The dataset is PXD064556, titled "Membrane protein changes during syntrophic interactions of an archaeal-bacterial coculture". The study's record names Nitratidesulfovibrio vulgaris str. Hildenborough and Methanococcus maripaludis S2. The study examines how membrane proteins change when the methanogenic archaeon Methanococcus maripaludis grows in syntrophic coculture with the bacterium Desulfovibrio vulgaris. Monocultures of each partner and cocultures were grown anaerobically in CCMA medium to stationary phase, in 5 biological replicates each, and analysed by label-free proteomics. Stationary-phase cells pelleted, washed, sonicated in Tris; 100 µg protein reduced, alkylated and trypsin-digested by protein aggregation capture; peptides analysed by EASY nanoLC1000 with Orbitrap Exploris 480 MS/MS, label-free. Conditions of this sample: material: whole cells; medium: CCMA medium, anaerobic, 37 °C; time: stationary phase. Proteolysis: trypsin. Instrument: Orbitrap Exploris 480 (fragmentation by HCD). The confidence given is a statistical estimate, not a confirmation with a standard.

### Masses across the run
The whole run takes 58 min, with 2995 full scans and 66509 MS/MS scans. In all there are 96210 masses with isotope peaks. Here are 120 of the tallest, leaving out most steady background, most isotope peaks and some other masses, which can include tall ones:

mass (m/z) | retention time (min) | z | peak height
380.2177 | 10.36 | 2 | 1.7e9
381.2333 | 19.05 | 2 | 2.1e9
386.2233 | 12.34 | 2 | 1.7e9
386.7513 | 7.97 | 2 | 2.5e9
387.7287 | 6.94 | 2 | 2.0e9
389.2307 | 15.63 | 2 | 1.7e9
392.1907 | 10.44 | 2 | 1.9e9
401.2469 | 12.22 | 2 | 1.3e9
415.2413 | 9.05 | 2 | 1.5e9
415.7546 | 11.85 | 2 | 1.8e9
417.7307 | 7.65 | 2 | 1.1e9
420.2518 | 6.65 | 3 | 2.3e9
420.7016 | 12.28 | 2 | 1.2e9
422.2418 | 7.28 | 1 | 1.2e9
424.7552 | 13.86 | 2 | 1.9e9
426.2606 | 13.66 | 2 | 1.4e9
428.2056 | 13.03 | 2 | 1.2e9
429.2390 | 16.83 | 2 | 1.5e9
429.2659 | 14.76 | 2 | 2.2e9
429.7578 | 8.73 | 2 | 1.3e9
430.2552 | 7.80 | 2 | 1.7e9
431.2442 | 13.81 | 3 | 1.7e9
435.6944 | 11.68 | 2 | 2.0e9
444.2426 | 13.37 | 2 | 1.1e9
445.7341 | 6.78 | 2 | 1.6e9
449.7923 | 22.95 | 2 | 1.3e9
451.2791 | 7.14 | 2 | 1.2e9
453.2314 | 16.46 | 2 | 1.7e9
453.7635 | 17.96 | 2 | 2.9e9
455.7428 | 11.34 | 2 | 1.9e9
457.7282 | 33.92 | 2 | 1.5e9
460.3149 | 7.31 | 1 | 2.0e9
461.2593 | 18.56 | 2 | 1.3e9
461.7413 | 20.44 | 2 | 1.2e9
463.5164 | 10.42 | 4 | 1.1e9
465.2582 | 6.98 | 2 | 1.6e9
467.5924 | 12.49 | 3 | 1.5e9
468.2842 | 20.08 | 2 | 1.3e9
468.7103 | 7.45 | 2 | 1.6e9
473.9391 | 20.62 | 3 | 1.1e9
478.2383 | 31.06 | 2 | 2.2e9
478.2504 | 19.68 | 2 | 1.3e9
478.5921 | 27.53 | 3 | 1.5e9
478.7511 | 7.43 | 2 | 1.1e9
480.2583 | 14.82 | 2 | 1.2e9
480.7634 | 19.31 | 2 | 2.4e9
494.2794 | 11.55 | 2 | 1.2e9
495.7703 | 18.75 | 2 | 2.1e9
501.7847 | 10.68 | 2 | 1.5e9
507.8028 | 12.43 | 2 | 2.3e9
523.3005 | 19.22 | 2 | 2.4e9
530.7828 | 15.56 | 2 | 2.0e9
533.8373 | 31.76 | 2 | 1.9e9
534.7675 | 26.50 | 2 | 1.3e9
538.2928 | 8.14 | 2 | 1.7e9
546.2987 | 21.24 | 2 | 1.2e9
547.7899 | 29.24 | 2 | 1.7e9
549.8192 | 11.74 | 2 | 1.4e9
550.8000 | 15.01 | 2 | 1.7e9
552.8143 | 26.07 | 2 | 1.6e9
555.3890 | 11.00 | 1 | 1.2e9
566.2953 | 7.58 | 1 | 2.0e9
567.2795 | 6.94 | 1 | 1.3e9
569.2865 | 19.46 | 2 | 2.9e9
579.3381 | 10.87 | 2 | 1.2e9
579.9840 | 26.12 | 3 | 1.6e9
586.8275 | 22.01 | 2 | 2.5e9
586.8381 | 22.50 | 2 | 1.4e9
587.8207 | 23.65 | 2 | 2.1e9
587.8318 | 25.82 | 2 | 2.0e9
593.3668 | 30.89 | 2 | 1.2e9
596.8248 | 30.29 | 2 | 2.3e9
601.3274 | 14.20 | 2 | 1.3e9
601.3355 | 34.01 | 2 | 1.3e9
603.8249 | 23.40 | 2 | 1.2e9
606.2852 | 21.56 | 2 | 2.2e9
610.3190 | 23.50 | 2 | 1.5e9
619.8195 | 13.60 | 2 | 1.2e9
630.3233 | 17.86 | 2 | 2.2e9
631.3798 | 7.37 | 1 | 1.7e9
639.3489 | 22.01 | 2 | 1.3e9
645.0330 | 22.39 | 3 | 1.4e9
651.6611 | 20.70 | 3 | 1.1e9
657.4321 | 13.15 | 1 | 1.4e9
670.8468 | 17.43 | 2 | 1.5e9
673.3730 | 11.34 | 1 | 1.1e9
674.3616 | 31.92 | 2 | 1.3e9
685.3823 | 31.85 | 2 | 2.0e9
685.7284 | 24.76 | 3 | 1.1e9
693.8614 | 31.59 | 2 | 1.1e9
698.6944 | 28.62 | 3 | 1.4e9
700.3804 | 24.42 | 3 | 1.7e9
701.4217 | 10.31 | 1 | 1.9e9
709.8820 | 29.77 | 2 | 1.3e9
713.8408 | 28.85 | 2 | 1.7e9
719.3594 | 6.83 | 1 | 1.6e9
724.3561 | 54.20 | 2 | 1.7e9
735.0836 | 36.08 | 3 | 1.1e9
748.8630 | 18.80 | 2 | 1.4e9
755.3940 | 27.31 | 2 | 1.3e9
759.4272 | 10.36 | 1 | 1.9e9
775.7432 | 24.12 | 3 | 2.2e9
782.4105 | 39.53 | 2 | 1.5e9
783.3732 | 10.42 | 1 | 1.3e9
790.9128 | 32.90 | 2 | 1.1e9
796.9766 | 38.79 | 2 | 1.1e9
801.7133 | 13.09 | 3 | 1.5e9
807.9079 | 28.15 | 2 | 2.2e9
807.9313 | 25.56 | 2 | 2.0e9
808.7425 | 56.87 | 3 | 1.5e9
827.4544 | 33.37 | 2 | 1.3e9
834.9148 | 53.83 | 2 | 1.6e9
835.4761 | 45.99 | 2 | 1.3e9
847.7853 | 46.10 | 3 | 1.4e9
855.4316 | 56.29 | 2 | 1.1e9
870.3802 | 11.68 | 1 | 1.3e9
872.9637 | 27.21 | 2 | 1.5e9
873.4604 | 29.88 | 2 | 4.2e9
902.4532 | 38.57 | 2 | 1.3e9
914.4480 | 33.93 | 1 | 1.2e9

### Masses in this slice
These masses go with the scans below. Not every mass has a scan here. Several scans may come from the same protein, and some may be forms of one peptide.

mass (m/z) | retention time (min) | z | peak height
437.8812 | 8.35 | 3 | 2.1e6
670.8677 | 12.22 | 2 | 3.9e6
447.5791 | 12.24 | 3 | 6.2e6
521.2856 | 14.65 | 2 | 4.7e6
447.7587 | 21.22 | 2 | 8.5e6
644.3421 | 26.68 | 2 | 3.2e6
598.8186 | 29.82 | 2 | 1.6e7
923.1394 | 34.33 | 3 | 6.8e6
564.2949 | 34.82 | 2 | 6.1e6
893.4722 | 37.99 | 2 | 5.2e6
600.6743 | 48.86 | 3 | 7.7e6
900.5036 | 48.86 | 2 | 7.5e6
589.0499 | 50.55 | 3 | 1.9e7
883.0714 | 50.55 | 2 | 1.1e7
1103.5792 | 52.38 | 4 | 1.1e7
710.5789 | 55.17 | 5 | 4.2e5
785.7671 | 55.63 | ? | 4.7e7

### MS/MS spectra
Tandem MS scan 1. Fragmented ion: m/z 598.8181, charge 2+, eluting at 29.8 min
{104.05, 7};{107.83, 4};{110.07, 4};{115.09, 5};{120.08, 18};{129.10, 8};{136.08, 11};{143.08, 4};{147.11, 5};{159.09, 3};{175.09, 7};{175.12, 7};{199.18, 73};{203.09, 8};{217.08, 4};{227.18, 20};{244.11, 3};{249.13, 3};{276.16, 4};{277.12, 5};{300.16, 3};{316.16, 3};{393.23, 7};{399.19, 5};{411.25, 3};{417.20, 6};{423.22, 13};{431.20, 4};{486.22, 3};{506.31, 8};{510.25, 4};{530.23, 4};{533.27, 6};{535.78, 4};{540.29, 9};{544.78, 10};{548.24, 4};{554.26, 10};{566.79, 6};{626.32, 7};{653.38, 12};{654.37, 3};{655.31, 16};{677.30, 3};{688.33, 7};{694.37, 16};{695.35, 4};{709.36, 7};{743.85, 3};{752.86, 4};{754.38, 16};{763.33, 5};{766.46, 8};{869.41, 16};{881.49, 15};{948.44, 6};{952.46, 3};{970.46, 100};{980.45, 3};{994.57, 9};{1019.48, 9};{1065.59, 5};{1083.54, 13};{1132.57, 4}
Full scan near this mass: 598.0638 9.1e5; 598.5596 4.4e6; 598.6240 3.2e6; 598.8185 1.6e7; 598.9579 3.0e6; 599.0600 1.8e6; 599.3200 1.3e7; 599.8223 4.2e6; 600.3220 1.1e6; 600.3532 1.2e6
Peptide: IITDVTMFEK
Chance of being right: 0.99
Protein: CBS domain Related protein (MMP0420, Q6M051, Methanococcus maripaludis)
Explained peaks: 104.05 [immonium M] | 120.08 [immonium F] | 129.10 [y1-H2O] | 147.11 [y1] | 199.18 [a2] | 217.08 [int. TD] | 227.18 [b2] | 249.13 [int. FE-CO] | 276.16 [y2] | 277.12 [int. FE] | 417.20 [int. TDVT] | 423.22 [y3] | 533.27 [y9-H2O++] | 554.26 [y4] | 655.31 [y5] | 754.38 [y6] | 869.41 [y7] | 970.46 [y8] | 1083.54 [y9]

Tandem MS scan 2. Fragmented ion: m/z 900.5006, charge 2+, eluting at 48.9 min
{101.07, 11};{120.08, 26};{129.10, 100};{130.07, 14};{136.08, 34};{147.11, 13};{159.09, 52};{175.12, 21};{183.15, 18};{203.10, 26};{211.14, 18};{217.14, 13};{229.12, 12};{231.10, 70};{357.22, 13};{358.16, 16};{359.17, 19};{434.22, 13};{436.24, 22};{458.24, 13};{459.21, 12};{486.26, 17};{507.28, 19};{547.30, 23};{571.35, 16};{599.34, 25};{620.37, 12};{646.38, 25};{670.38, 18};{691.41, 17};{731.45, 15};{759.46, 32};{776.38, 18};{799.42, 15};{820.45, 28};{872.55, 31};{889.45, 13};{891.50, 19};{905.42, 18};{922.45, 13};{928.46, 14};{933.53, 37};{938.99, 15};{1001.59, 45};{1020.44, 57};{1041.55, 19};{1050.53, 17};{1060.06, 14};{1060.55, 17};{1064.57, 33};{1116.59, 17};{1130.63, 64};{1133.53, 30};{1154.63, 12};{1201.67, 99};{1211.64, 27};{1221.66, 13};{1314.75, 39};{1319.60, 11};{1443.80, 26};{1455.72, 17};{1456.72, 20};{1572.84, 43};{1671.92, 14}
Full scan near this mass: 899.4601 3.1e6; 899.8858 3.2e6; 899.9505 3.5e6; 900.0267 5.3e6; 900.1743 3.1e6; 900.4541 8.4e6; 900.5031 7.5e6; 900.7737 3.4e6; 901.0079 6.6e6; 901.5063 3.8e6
Peptide: KVEELAEEIIVLMGAR
Chance of being right: 0.90
Protein: CBS domain Related protein (MMP0420, Q6M051, Methanococcus maripaludis)
Explained peaks: 175.12 [y1] | 211.14 [b2-NH3] | 357.22 [b3] | 358.16 [int. VEE] | 434.22 [y4] | 486.26 [b4] | 547.30 [y5] | 571.35 [a5] | 599.34 [b5] | 646.38 [y6] | 670.38 [b6] | 759.46 [y7] | 799.42 [b7] | 872.55 [y8] | 891.50 [precursor-H2O++] | 928.46 [b8] | 1001.59 [y9] | 1041.55 [b9] | 1130.63 [y10] | 1154.63 [b10] | 1201.67 [y11] | 1314.75 [y12] | 1443.80 [y13] | 1572.84 [y14] | 1671.92 [y15]

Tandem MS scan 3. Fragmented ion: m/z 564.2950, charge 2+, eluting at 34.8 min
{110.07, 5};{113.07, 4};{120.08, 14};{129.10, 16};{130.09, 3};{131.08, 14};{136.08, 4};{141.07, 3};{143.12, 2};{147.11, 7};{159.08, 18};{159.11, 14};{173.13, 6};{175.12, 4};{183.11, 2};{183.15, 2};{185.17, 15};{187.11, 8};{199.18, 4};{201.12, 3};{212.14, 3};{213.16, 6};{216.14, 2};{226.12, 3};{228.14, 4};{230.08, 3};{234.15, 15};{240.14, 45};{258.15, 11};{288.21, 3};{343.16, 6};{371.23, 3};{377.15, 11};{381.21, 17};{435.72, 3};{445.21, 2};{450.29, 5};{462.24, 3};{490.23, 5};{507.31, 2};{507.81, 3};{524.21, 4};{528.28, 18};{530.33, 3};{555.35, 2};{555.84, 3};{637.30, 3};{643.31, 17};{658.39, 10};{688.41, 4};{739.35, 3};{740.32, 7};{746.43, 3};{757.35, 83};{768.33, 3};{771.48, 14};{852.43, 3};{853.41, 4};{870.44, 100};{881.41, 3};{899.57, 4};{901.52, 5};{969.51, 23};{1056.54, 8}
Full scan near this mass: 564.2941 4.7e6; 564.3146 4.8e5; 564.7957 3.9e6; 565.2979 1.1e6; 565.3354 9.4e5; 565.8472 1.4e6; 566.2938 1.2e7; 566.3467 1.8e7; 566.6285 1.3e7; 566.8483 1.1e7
Peptide: ASVLNDFFSK
Chance of being right: 0.99
Protein: Glutamate--tRNA ligase (gltX, Q6LYI0, Methanococcus maripaludis)
Explained peaks: 120.08 [immonium F] | 129.10 [y1-H2O] | 130.09 [y1-NH3] | 131.08 [a2] | 141.07 [b2-H2O] | 147.11 [y1] | 159.08 [b2] | 159.11 [int. SV-CO] | 185.17 [int. VL-CO] | 187.11 [int. SV] | 213.16 [int. VL] | 216.14 [y2-H2O] | 228.14 [int. LN] | 230.08 [int. ND] | 234.15 [y2] | 240.14 [b3-H2O] | 258.15 [b3] | 343.16 [int. LND] | 371.23 [b4] | 377.15 [int. NDF] | 381.21 [y3] | 435.72 [y7++] | 490.23 [int. LNDF] | 524.21 [int. NDFF] | 528.28 [y4] | 643.31 [y5] | 740.32 [y6-NH3] | 757.35 [y6] | 852.43 [y7-H2O] | 853.41 [y7-NH3] | 870.44 [y7] | 969.51 [y8] | 1056.54 [y9]

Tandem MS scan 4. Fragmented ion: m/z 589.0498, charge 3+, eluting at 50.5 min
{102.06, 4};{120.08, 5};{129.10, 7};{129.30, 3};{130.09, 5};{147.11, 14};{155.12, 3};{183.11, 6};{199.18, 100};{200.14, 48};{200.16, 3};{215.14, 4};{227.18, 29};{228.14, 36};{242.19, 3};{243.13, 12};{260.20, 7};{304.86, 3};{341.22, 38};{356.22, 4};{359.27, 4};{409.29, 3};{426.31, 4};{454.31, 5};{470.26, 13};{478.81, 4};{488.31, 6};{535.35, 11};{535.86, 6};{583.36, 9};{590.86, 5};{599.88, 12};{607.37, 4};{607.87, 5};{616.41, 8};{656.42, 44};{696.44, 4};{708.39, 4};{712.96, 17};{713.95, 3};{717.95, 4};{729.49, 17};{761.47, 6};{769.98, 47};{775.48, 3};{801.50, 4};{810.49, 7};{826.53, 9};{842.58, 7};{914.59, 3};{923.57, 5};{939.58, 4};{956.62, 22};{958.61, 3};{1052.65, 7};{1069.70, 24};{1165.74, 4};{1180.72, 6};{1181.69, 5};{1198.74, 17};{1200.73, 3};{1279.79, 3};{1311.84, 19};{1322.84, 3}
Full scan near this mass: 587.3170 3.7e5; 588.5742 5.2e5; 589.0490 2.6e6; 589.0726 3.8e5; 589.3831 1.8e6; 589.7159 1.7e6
Peptide: LINILELNIIKEVLK
Chance of being right: 0.99
Protein: CBS domain Related protein (MMP0420, Q6M051, Methanococcus maripaludis)
Explained peaks: 102.06 [immonium E] | 129.10 [y1-H2O] | 130.09 [y1-NH3] | 147.11 [y1] | 199.18 [a2] | 200.14 [int. IN-CO] | 215.14 [int. LE-CO] | 227.18 [b2] | 228.14 [int. IN] | 242.19 [y2-H2O] | 243.13 [int. LE] | 260.20 [y2] | 341.22 [b3] | 356.22 [int. ILE] | 359.27 [y3] | 426.31 [a4] | 454.31 [b4] | 478.81 [y8++] | 488.31 [y4] | 535.35 [y9++] | 590.86 [y10-H2O++] | 599.88 [y10++] | 616.41 [y5] | 656.42 [y11++] | 696.44 [b6] | 712.96 [y12++] | 729.49 [y6] | 761.47 [y13-NH3++] | 769.98 [y13++] | 801.50 [b14-NH3++] | 826.53 [y14++] | 842.58 [y7] | 923.57 [b8] | 939.58 [y8-NH3] | 956.62 [y8] | 1069.70 [y9] | 1180.72 [y10-H2O] | 1198.74 [y10] | 1311.84 [y11]

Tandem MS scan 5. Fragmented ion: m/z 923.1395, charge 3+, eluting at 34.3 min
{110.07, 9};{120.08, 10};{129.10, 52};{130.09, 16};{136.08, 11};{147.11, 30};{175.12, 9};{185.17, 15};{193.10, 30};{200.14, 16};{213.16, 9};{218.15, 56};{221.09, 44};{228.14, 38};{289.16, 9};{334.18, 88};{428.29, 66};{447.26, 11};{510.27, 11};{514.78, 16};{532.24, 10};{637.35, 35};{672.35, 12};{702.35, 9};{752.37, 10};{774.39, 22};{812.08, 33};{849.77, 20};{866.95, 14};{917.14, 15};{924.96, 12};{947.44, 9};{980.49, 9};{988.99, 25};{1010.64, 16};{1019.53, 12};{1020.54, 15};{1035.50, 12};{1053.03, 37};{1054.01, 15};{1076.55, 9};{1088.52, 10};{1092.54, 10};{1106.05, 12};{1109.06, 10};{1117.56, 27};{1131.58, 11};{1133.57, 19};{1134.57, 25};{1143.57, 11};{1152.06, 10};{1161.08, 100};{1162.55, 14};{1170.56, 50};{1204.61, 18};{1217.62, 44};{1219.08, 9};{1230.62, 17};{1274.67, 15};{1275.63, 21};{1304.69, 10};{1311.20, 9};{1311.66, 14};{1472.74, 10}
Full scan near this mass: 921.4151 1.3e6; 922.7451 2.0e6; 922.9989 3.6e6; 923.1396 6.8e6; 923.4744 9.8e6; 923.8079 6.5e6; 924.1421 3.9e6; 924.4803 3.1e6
Peptide: GYIISEKEDFIEISDREWEPIAK
Chance of being right: 0.99
Protein: CBS domain Related protein (MMP0420, Q6M051, Methanococcus maripaludis)
Explained peaks: 120.08 [immonium F] | 129.10 [y1-H2O] | 130.09 [y1-NH3] | 136.08 [immonium Y] | 147.11 [y1] | 193.10 [a2] | 200.14 [y2-H2O] | 218.15 [y2] | 221.09 [b2] | 334.18 [b3] | 428.29 [y4] | 447.26 [b4] | 514.78 [y8++] | 672.35 [y11++] | 812.08 [y20+++] | 849.77 [y21+++] | 866.95 [y14++] | 917.14 [precursor-H2O+++] | 980.49 [y16-NH3++] | 988.99 [y16++] | 1035.50 [b9] | 1053.03 [y17++] | 1106.05 [b18++] | 1109.06 [y18-NH3++] | 1117.56 [y18++] | 1143.57 [y9] | 1152.06 [y19-H2O++] | 1161.08 [y19++] | 1170.56 [b19++] | 1217.62 [y20++] | 1219.08 [b20++] | 1230.62 [y10] | 1275.63 [b21++] | 1472.74 [y12]

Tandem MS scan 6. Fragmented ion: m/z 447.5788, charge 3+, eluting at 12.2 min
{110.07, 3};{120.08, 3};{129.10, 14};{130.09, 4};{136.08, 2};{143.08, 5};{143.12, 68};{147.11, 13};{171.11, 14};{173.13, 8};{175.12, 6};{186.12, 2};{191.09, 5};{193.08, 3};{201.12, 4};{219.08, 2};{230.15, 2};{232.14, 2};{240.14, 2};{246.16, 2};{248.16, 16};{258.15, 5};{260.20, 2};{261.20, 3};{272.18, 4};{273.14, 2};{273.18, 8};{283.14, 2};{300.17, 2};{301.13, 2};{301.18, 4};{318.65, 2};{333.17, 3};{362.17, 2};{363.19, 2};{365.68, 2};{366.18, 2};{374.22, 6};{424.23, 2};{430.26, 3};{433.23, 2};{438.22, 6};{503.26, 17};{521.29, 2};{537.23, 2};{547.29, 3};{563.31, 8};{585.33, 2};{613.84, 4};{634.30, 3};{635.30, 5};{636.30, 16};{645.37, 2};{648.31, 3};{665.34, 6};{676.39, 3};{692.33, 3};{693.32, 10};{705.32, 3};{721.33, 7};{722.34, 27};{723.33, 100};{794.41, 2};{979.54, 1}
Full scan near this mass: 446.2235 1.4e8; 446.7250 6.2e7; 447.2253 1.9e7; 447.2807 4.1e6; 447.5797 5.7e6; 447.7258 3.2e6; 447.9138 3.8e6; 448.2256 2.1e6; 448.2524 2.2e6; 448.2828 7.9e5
Peptide: NGKIDHISIDTK
Chance of being right: 0.99
Protein: CBS domain Related protein (MMP0420, Q6M051, Methanococcus maripaludis)
Explained peaks: 110.07 [immonium H] | 129.10 [y1-H2O] | 130.09 [y1-NH3] | 147.11 [y1] | 230.15 [y2-H2O] | 248.16 [y2] | 272.18 [a3] | 283.14 [b3-NH3] | 300.17 [b3] | 333.17 [b6++] | 363.19 [y3] | 424.23 [b8-H2O++] | 433.23 [b8++] | 521.29 [y9++] | 547.29 [b10++] | 563.31 [y5] | 585.33 [y10++] | 613.84 [y11++] | 648.31 [b6-NH3] | 665.34 [b6] | 676.39 [y6]

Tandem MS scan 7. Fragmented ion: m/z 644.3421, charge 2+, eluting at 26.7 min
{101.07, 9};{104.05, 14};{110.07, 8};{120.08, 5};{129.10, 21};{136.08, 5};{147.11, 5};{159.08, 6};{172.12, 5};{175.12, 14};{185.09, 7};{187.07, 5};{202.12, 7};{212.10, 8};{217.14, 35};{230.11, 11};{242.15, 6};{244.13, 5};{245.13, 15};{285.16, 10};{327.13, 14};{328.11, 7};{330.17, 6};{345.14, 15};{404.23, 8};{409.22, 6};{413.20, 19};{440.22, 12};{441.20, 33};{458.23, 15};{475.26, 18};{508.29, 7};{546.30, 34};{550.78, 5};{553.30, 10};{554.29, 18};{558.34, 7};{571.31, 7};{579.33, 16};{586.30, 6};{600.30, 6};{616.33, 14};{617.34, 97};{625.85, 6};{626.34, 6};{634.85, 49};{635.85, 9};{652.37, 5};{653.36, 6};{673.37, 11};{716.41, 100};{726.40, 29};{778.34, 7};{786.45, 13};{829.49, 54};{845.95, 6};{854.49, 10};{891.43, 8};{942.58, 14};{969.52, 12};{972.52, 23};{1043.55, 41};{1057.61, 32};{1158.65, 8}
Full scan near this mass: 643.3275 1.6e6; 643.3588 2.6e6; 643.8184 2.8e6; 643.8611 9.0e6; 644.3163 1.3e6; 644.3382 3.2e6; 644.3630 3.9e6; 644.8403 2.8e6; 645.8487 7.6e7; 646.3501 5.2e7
Peptide: MLAGELDNVAVR
Chance of being right: 0.99
Protein: Glutamate--tRNA ligase (gltX, Q6LYI0, Methanococcus maripaludis)
Explained peaks: 104.05 [immonium M] | 175.12 [y1] | 217.14 [a2] | 245.13 [b2] | 558.34 [y5] | 673.37 [y6] | 786.45 [y7] | 972.52 [y9] | 1043.55 [y10]

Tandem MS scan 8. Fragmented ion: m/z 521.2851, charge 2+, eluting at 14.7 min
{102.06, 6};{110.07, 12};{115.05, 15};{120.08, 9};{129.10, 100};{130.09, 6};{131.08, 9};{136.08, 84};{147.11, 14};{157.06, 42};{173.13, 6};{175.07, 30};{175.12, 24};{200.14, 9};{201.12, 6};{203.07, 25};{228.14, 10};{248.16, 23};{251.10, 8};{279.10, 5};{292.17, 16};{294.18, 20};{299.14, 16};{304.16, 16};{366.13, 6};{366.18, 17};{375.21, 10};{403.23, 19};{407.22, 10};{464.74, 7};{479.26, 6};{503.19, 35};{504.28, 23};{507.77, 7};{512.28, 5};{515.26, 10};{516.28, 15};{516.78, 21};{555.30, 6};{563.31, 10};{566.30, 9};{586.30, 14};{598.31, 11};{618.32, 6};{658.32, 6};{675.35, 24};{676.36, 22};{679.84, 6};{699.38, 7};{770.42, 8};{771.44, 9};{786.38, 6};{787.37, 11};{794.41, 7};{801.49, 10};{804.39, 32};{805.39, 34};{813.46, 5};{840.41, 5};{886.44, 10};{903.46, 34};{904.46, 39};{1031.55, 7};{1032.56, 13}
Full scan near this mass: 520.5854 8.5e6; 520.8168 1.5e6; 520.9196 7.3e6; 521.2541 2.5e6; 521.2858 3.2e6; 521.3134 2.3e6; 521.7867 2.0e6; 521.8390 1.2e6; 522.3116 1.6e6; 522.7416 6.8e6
Against scan 6, this peptide measures about 299.16 Da lighter. Recurring here: scan 6's y1, y2 and y5. Shifted by that mass: scan 6's b6 to 366.18 (b3 here).
Peptide: IDHISIDTK
Chance of being right: 0.90
Protein: CBS domain Related protein (MMP0420, Q6M051, Methanococcus maripaludis)
Explained peaks: 110.07 [immonium H] | 129.10 [y1-H2O] | 130.09 [y1-NH3] | 147.11 [y1] | 201.12 [a2] | 248.16 [y2] | 366.18 [b3] | 407.22 [y7++] | 464.74 [y8++] | 479.26 [b4] | 512.28 [precursor-H2O++] | 563.31 [y5] | 566.30 [b5] | 794.41 [b7] | 813.46 [y7]
Probably co-isolated: SDYYKVEGNTVER, charge 3, m/z 520.59; its peaks: 175.12 [y1] | 203.07 [b2] | 304.16 [y2] | 366.13 [b3] | 403.23 [y3] | 504.28 [y4] | 618.32 [y5] | 675.35 [y6] | 804.39 [y7] | 903.46 [y8] | 1031.55 [y9]

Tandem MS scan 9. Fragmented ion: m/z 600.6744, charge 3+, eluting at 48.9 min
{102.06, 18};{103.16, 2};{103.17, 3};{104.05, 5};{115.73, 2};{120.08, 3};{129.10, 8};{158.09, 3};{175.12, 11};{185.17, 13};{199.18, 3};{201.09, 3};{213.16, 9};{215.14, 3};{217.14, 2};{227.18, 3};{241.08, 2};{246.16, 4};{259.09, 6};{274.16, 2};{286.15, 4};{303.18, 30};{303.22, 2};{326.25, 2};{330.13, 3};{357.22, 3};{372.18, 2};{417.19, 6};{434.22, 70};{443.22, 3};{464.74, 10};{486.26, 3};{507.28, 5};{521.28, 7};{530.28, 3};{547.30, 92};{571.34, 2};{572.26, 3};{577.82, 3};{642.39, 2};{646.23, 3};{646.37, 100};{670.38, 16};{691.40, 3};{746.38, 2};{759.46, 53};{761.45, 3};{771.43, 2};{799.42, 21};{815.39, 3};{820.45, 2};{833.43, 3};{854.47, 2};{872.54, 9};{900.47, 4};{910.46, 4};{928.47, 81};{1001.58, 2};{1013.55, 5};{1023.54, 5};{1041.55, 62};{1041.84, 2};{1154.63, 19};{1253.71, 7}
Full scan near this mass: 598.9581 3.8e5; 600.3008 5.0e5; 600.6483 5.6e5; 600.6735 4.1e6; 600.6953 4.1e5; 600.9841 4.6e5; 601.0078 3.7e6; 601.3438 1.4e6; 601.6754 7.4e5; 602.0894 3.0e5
Same neutral mass as scan 2, at another charge and at about the same time. Recurring here: that scan's b10, y1, y4, y5, y6, y7, y8 and y9.
Peptide: KVEELAEEIIVLMGAR
Chance of being right: 0.99
Protein: CBS domain Related protein (MMP0420, Q6M051, Methanococcus maripaludis)
Explained peaks: 102.06 [immonium E] | 104.05 [immonium M] | 158.09 [y1-NH3] | 175.12 [y1] | 185.17 [int. IV-CO] | 199.18 [int. II-CO] | 201.09 [int. AE] | 213.16 [int. IV] | 227.18 [int. II] | 241.08 [int. EE-H2O] | 246.16 [y2] | 259.09 [int. EE] | 274.16 [y5++] | 286.15 [y3-NH3] | 303.18 [y3] | 326.25 [int. IIV] | 330.13 [int. AEE] | 357.22 [b3] | 372.18 [int. EEL] | 417.19 [y4-NH3] | 434.22 [y4] | 443.22 [int. EELA] | 464.74 [b8++] | 486.26 [b4] | 521.28 [b9++] | 530.28 [y5-NH3] | 547.30 [y5] | 577.82 [b10++] | 642.39 [a6] | 646.37 [y6] | 670.38 [b6] | 759.46 [y7] | 771.43 [a7] | 799.42 [b7] | 872.54 [y8] | 900.47 [a8] | 910.46 [b8-H2O] | 928.47 [b8] | 1001.58 [y9] | 1013.55 [a9] | 1023.54 [b9-H2O] | 1041.55 [b9] | 1154.63 [b10] | 1253.71 [b11]

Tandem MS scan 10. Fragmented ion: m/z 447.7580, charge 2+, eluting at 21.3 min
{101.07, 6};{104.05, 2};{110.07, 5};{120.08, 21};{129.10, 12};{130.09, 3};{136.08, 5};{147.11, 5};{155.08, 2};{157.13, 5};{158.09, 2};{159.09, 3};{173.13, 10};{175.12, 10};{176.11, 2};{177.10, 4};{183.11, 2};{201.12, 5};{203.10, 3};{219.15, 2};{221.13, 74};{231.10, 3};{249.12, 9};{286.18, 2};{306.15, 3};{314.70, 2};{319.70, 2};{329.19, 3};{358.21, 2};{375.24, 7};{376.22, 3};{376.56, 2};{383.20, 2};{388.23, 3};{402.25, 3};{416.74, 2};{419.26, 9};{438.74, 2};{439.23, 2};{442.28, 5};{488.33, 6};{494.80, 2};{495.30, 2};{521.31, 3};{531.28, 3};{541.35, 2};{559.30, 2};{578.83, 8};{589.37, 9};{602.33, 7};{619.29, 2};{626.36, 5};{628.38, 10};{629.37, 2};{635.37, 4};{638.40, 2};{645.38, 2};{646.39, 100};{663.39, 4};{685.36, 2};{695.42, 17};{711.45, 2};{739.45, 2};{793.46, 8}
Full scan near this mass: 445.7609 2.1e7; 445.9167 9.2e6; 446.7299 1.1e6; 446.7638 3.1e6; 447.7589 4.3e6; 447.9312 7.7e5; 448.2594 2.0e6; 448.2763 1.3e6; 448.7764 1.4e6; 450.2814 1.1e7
Peptide: TFGTITVR
Chance of being right: 0.98
Protein: CBS domain Related protein (MMP0420, Q6M051, Methanococcus maripaludis)
Explained peaks: 120.08 [immonium F] | 158.09 [y1-NH3] | 175.12 [y1] | 221.13 [a2] | 249.12 [b2] | 286.18 [y5-H2O++] | 306.15 [b3] | 314.70 [y6-H2O++] | 358.21 [y3-NH3] | 375.24 [y3] | 388.23 [y7-H2O++] | 589.37 [y5] | 628.38 [y6-H2O] | 629.37 [y6-NH3] | 646.39 [y6] | 793.46 [y7]
Probably co-isolated: SLGPVLGPR, charge 2, m/z 448.27; its peaks: 201.12 [b2] | 329.19 [y3] | 442.28 [y4] | 541.35 [y5] | 638.40 [y6] | 695.42 [y7]

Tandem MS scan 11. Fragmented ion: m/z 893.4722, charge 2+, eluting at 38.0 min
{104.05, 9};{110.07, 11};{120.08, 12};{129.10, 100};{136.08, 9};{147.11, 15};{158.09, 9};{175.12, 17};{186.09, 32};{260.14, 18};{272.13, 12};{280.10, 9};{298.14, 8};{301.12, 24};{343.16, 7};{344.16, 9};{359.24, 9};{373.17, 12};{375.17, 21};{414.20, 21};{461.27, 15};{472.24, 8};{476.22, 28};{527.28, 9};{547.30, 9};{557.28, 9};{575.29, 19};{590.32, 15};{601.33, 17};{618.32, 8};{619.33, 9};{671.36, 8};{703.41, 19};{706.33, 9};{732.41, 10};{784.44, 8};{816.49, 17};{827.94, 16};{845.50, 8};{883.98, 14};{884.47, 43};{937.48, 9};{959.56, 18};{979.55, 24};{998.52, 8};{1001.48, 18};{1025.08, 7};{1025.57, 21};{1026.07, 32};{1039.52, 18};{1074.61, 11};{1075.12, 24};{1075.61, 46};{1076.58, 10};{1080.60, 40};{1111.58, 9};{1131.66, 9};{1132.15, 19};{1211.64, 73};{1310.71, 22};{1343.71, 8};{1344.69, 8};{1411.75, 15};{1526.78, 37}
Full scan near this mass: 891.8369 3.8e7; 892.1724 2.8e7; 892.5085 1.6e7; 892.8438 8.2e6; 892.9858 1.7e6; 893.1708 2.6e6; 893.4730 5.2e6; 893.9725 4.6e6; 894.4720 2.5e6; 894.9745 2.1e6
Peptide: MKDTVMTYLLENSIK
Chance of being right: 0.90
Protein: Glutamate--tRNA ligase (gltX, Q6LYI0, Methanococcus maripaludis)
Explained peaks: 104.05 [immonium M] | 129.10 [y1-H2O] | 136.08 [immonium Y] | 147.11 [y1] | 260.14 [b2] | 375.17 [b3] | 461.27 [y4] | 476.22 [b4] | 547.30 [a5] | 557.28 [b5-H2O] | 575.29 [b5] | 590.32 [y5] | 703.41 [y6] | 706.33 [b6] | 816.49 [y7] | 827.94 [y14++] | 979.55 [y8] | 1080.60 [y9] | 1211.64 [y10] | 1310.71 [y11] | 1411.75 [y12] | 1526.78 [y13]

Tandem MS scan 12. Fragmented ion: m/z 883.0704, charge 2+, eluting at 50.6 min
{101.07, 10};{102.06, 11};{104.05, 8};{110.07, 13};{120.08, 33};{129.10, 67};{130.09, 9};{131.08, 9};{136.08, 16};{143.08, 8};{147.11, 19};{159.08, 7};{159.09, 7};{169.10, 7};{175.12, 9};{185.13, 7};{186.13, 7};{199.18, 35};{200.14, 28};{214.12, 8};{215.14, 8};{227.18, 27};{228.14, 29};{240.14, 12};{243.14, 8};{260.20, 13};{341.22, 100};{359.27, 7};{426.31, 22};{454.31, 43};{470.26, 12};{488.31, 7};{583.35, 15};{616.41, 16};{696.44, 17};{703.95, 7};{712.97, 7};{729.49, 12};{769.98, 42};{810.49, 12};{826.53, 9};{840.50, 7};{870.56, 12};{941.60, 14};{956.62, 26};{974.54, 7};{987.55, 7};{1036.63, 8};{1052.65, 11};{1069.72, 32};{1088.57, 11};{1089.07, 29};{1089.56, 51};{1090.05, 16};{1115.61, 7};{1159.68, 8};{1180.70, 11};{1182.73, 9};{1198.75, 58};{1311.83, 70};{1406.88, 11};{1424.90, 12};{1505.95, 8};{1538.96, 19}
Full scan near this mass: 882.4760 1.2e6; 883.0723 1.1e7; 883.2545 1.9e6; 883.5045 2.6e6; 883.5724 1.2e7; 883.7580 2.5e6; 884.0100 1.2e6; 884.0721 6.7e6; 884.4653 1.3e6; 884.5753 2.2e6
Same neutral mass as scan 4, at another charge and at about the same time. Shared peaks include scan 4's y6, y8, y9, y10, y11, y12++, y13++ and y14++.
Peptide: LINILELNIIKEVLK
Chance of being right: 0.99
Protein: CBS domain Related protein (MMP0420, Q6M051, Methanococcus maripaludis)
Explained peaks: 102.06 [immonium E] | 129.10 [y1-H2O] | 130.09 [y1-NH3] | 147.11 [y1] | 199.18 [a2] | 200.14 [int. IN-CO] | 215.14 [int. LE-CO] | 227.18 [b2] | 228.14 [int. IN] | 243.14 [int. LE] | 260.20 [y2] | 341.22 [b3] | 359.27 [y3] | 426.31 [a4] | 454.31 [b4] | 488.31 [y4] | 616.41 [y5] | 696.44 [b6] | 703.95 [b12++] | 712.97 [y12++] | 729.49 [y6] | 769.98 [y13++] | 826.53 [y14++] | 956.62 [y8] | 1036.63 [b9] | 1069.72 [y9] | 1198.75 [y10] | 1311.83 [y11] | 1406.88 [b12] | 1424.90 [y12] | 1505.95 [b13] | 1538.96 [y13]

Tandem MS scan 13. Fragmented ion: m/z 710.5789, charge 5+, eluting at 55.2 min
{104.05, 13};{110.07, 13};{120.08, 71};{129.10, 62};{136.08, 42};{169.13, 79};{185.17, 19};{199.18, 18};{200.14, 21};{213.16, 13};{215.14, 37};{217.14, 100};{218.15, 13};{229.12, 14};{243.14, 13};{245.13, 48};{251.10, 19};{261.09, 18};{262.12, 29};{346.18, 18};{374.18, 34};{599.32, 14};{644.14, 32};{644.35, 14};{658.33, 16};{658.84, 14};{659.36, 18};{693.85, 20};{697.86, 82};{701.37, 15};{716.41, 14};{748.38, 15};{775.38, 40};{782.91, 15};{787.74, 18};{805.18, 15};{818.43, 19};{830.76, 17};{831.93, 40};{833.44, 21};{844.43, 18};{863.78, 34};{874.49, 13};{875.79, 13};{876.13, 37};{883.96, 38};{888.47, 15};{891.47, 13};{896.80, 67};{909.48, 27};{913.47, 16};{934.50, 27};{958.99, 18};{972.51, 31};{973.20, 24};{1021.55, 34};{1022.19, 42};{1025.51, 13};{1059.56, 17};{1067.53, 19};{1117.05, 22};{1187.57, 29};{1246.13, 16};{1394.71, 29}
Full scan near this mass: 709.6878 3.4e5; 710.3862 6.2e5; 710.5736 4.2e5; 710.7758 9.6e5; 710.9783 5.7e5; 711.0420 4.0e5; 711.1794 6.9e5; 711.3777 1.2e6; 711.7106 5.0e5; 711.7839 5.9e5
Peptide: LMELFNIVVEKVENDIIYAKYDSDDFKVAK
Chance of being right: 0.99
Protein: Glutamate--tRNA ligase (gltX, Q6LYI0, Methanococcus maripaludis)
Explained peaks: 104.05 [immonium M] | 120.08 [immonium F] | 129.10 [y1-H2O] | 136.08 [immonium Y] | 185.17 [int. IV-CO] | 200.14 [y2-H2O] | 213.16 [int. IV] | 215.14 [int. EL-CO] | 217.14 [a2] | 218.15 [y2] | 229.12 [int. VE] | 243.14 [int. EL] | 245.13 [b2] | 261.09 [int. ME] | 262.12 [int. FN] | 346.18 [a3] | 374.18 [b3] | 658.33 [y11++] | 693.85 [y12++] | 748.38 [b6] | 775.38 [y13++] | 787.74 [y20+++] | 830.76 [y21+++] | 831.93 [y14++] | 844.43 [b7-NH3] | 863.78 [y22+++] | 888.47 [y15++] | 891.47 [y8-H2O] | 896.80 [y23+++] | 909.48 [y8] | 934.50 [y24+++] | 972.51 [y25+++] | 1021.55 [y26+++] | 1067.53 [y18++] | 1117.05 [y19++] | 1187.57 [y10]

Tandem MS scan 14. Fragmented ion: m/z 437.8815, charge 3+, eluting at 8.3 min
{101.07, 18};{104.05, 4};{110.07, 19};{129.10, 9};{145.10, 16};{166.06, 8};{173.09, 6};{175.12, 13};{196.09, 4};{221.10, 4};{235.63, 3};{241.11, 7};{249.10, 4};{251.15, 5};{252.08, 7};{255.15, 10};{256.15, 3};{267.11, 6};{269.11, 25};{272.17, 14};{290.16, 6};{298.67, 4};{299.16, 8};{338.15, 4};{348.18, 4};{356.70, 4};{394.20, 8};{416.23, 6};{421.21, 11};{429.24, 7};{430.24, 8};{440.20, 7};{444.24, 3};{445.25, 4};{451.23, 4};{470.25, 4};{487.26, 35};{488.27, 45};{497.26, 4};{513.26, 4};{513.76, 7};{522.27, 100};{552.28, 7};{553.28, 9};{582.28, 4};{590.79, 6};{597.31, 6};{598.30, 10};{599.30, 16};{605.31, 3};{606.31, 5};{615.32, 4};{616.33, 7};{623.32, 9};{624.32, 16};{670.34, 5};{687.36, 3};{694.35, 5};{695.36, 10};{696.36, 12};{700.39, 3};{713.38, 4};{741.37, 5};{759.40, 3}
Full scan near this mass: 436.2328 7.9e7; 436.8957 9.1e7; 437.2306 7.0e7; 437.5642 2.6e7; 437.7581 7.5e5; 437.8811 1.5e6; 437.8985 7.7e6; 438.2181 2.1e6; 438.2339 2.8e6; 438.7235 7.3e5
Peptide: MHPDRSELGNR
Chance of being right: 0.90
Protein: Glutamate--tRNA ligase (gltX, Q6LYI0, Methanococcus maripaludis)
Explained peaks: 104.05 [immonium M] | 110.07 [immonium H] | 175.12 [y1] | 241.11 [a2] | 269.11 [b2] | 394.20 [y10+++] | 416.23 [y7++] | 513.26 [y9-H2O++] | 513.76 [y9-NH3++] | 522.27 [y9++] | 582.28 [y10-NH3++]

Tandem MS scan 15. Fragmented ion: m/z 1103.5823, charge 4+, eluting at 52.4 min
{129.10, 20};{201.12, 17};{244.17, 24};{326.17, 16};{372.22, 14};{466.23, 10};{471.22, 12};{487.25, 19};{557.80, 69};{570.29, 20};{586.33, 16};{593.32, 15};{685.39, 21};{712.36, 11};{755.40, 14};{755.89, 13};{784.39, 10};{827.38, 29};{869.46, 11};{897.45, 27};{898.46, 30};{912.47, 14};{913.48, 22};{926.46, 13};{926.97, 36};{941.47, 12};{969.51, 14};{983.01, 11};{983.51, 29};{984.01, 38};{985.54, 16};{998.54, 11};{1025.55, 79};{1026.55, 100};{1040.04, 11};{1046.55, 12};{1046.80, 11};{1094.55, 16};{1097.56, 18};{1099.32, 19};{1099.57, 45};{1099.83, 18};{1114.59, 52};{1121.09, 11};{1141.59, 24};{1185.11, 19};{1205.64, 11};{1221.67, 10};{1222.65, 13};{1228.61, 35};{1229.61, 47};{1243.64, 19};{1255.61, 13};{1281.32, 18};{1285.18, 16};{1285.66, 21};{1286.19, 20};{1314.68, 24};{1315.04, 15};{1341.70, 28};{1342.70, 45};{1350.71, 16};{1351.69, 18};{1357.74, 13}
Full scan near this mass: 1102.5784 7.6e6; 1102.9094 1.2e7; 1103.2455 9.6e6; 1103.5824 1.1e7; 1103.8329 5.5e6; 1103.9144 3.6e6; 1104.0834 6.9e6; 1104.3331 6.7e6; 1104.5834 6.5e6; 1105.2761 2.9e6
Peptide: EVNQVISEVLKEIETMSLEEQQAKLDELAPEGLGQKTER
Chance of being right: 0.30
Other contenders: EVNQVISEVLKEIETMSLEEQQAKLDEIAPEGLGQKTER (0.30)
Protein: Glutamate--tRNA ligase (gltX, Q6LYI0, Methanococcus maripaludis), if the peptide is right
Explained peaks for the leading candidate: 201.12 [a2] | 471.22 [b4] | 557.80 [y10++] | 570.29 [b5] | 593.32 [y11++] | 983.51 [y18-NH3++] | 984.01 [y18-NH3++ iso1] | 1097.56 [y10-NH3] | 1099.32 [precursor-NH3++++] | 1114.59 [y10] | 1185.11 [y21++] | 1243.64 [y33+++] | 1281.32 [y34+++]
Probably co-isolated: KHLFEEAGIPVEGTLDDIIEDADIVVDGAPK, charge 3, m/z 1102.57; its peaks: 244.17 [y2] | 487.25 [y5] | 685.39 [y7] | 1025.55 [b9] | 1099.57 [y11] | 1221.67 [b11] | 1228.61 [y12] | 1341.70 [y13] | 1350.71 [b12]

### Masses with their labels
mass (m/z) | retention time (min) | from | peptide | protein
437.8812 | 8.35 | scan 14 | MHPDRSELGNR | gltX
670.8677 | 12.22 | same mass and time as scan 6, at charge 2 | NGKIDHISIDTK | CBS domain Related protein (Q6M051)
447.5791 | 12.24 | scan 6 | NGKIDHISIDTK | CBS domain Related protein (Q6M051)
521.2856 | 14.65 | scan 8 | IDHISIDTK | CBS domain Related protein (Q6M051)
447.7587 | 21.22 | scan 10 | TFGTITVR | CBS domain Related protein (Q6M051)
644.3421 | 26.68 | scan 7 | MLAGELDNVAVR | gltX
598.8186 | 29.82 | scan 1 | IITDVTMFEK | CBS domain Related protein (Q6M051)
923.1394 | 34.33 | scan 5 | GYIISEKEDFIEISDREWEPIAK | CBS domain Related protein (Q6M051)
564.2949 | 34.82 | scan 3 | ASVLNDFFSK | gltX
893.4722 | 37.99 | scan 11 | MKDTVMTYLLENSIK | gltX
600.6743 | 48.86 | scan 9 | KVEELAEEIIVLMGAR | CBS domain Related protein (Q6M051)
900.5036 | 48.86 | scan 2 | KVEELAEEIIVLMGAR | CBS domain Related protein (Q6M051)
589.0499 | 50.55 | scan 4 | LINILELNIIKEVLK | CBS domain Related protein (Q6M051)
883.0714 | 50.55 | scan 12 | LINILELNIIKEVLK | CBS domain Related protein (Q6M051)
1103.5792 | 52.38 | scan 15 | EVNQVISEVLKEIETMSLEEQQAKLDELAPEGLGQKTER (only a guess) | gltX, if the peptide is right
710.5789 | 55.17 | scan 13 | LMELFNIVVEKVENDIIYAKYDSDDFKVAK | gltX
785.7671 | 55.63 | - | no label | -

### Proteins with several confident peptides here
- Scans 1, 2, 4, 5, 6, 8, 9, 10 and 12: 7 peptides of CBS domain Related protein (MMP0420, Q6M051, Methanococcus maripaludis). These scans cover residues 201-239, 244-270, 298-307 and 311-318 of its 321 residues.
- Scans 3, 7, 11, 13 and 14: 5 peptides of Glutamate--tRNA ligase (gltX, Q6LYI0, Methanococcus maripaludis). These scans cover residues 1-15, 113-122, 222-233, 424-434 and 456-485 of its 555 residues. Scan 15 may belong here too.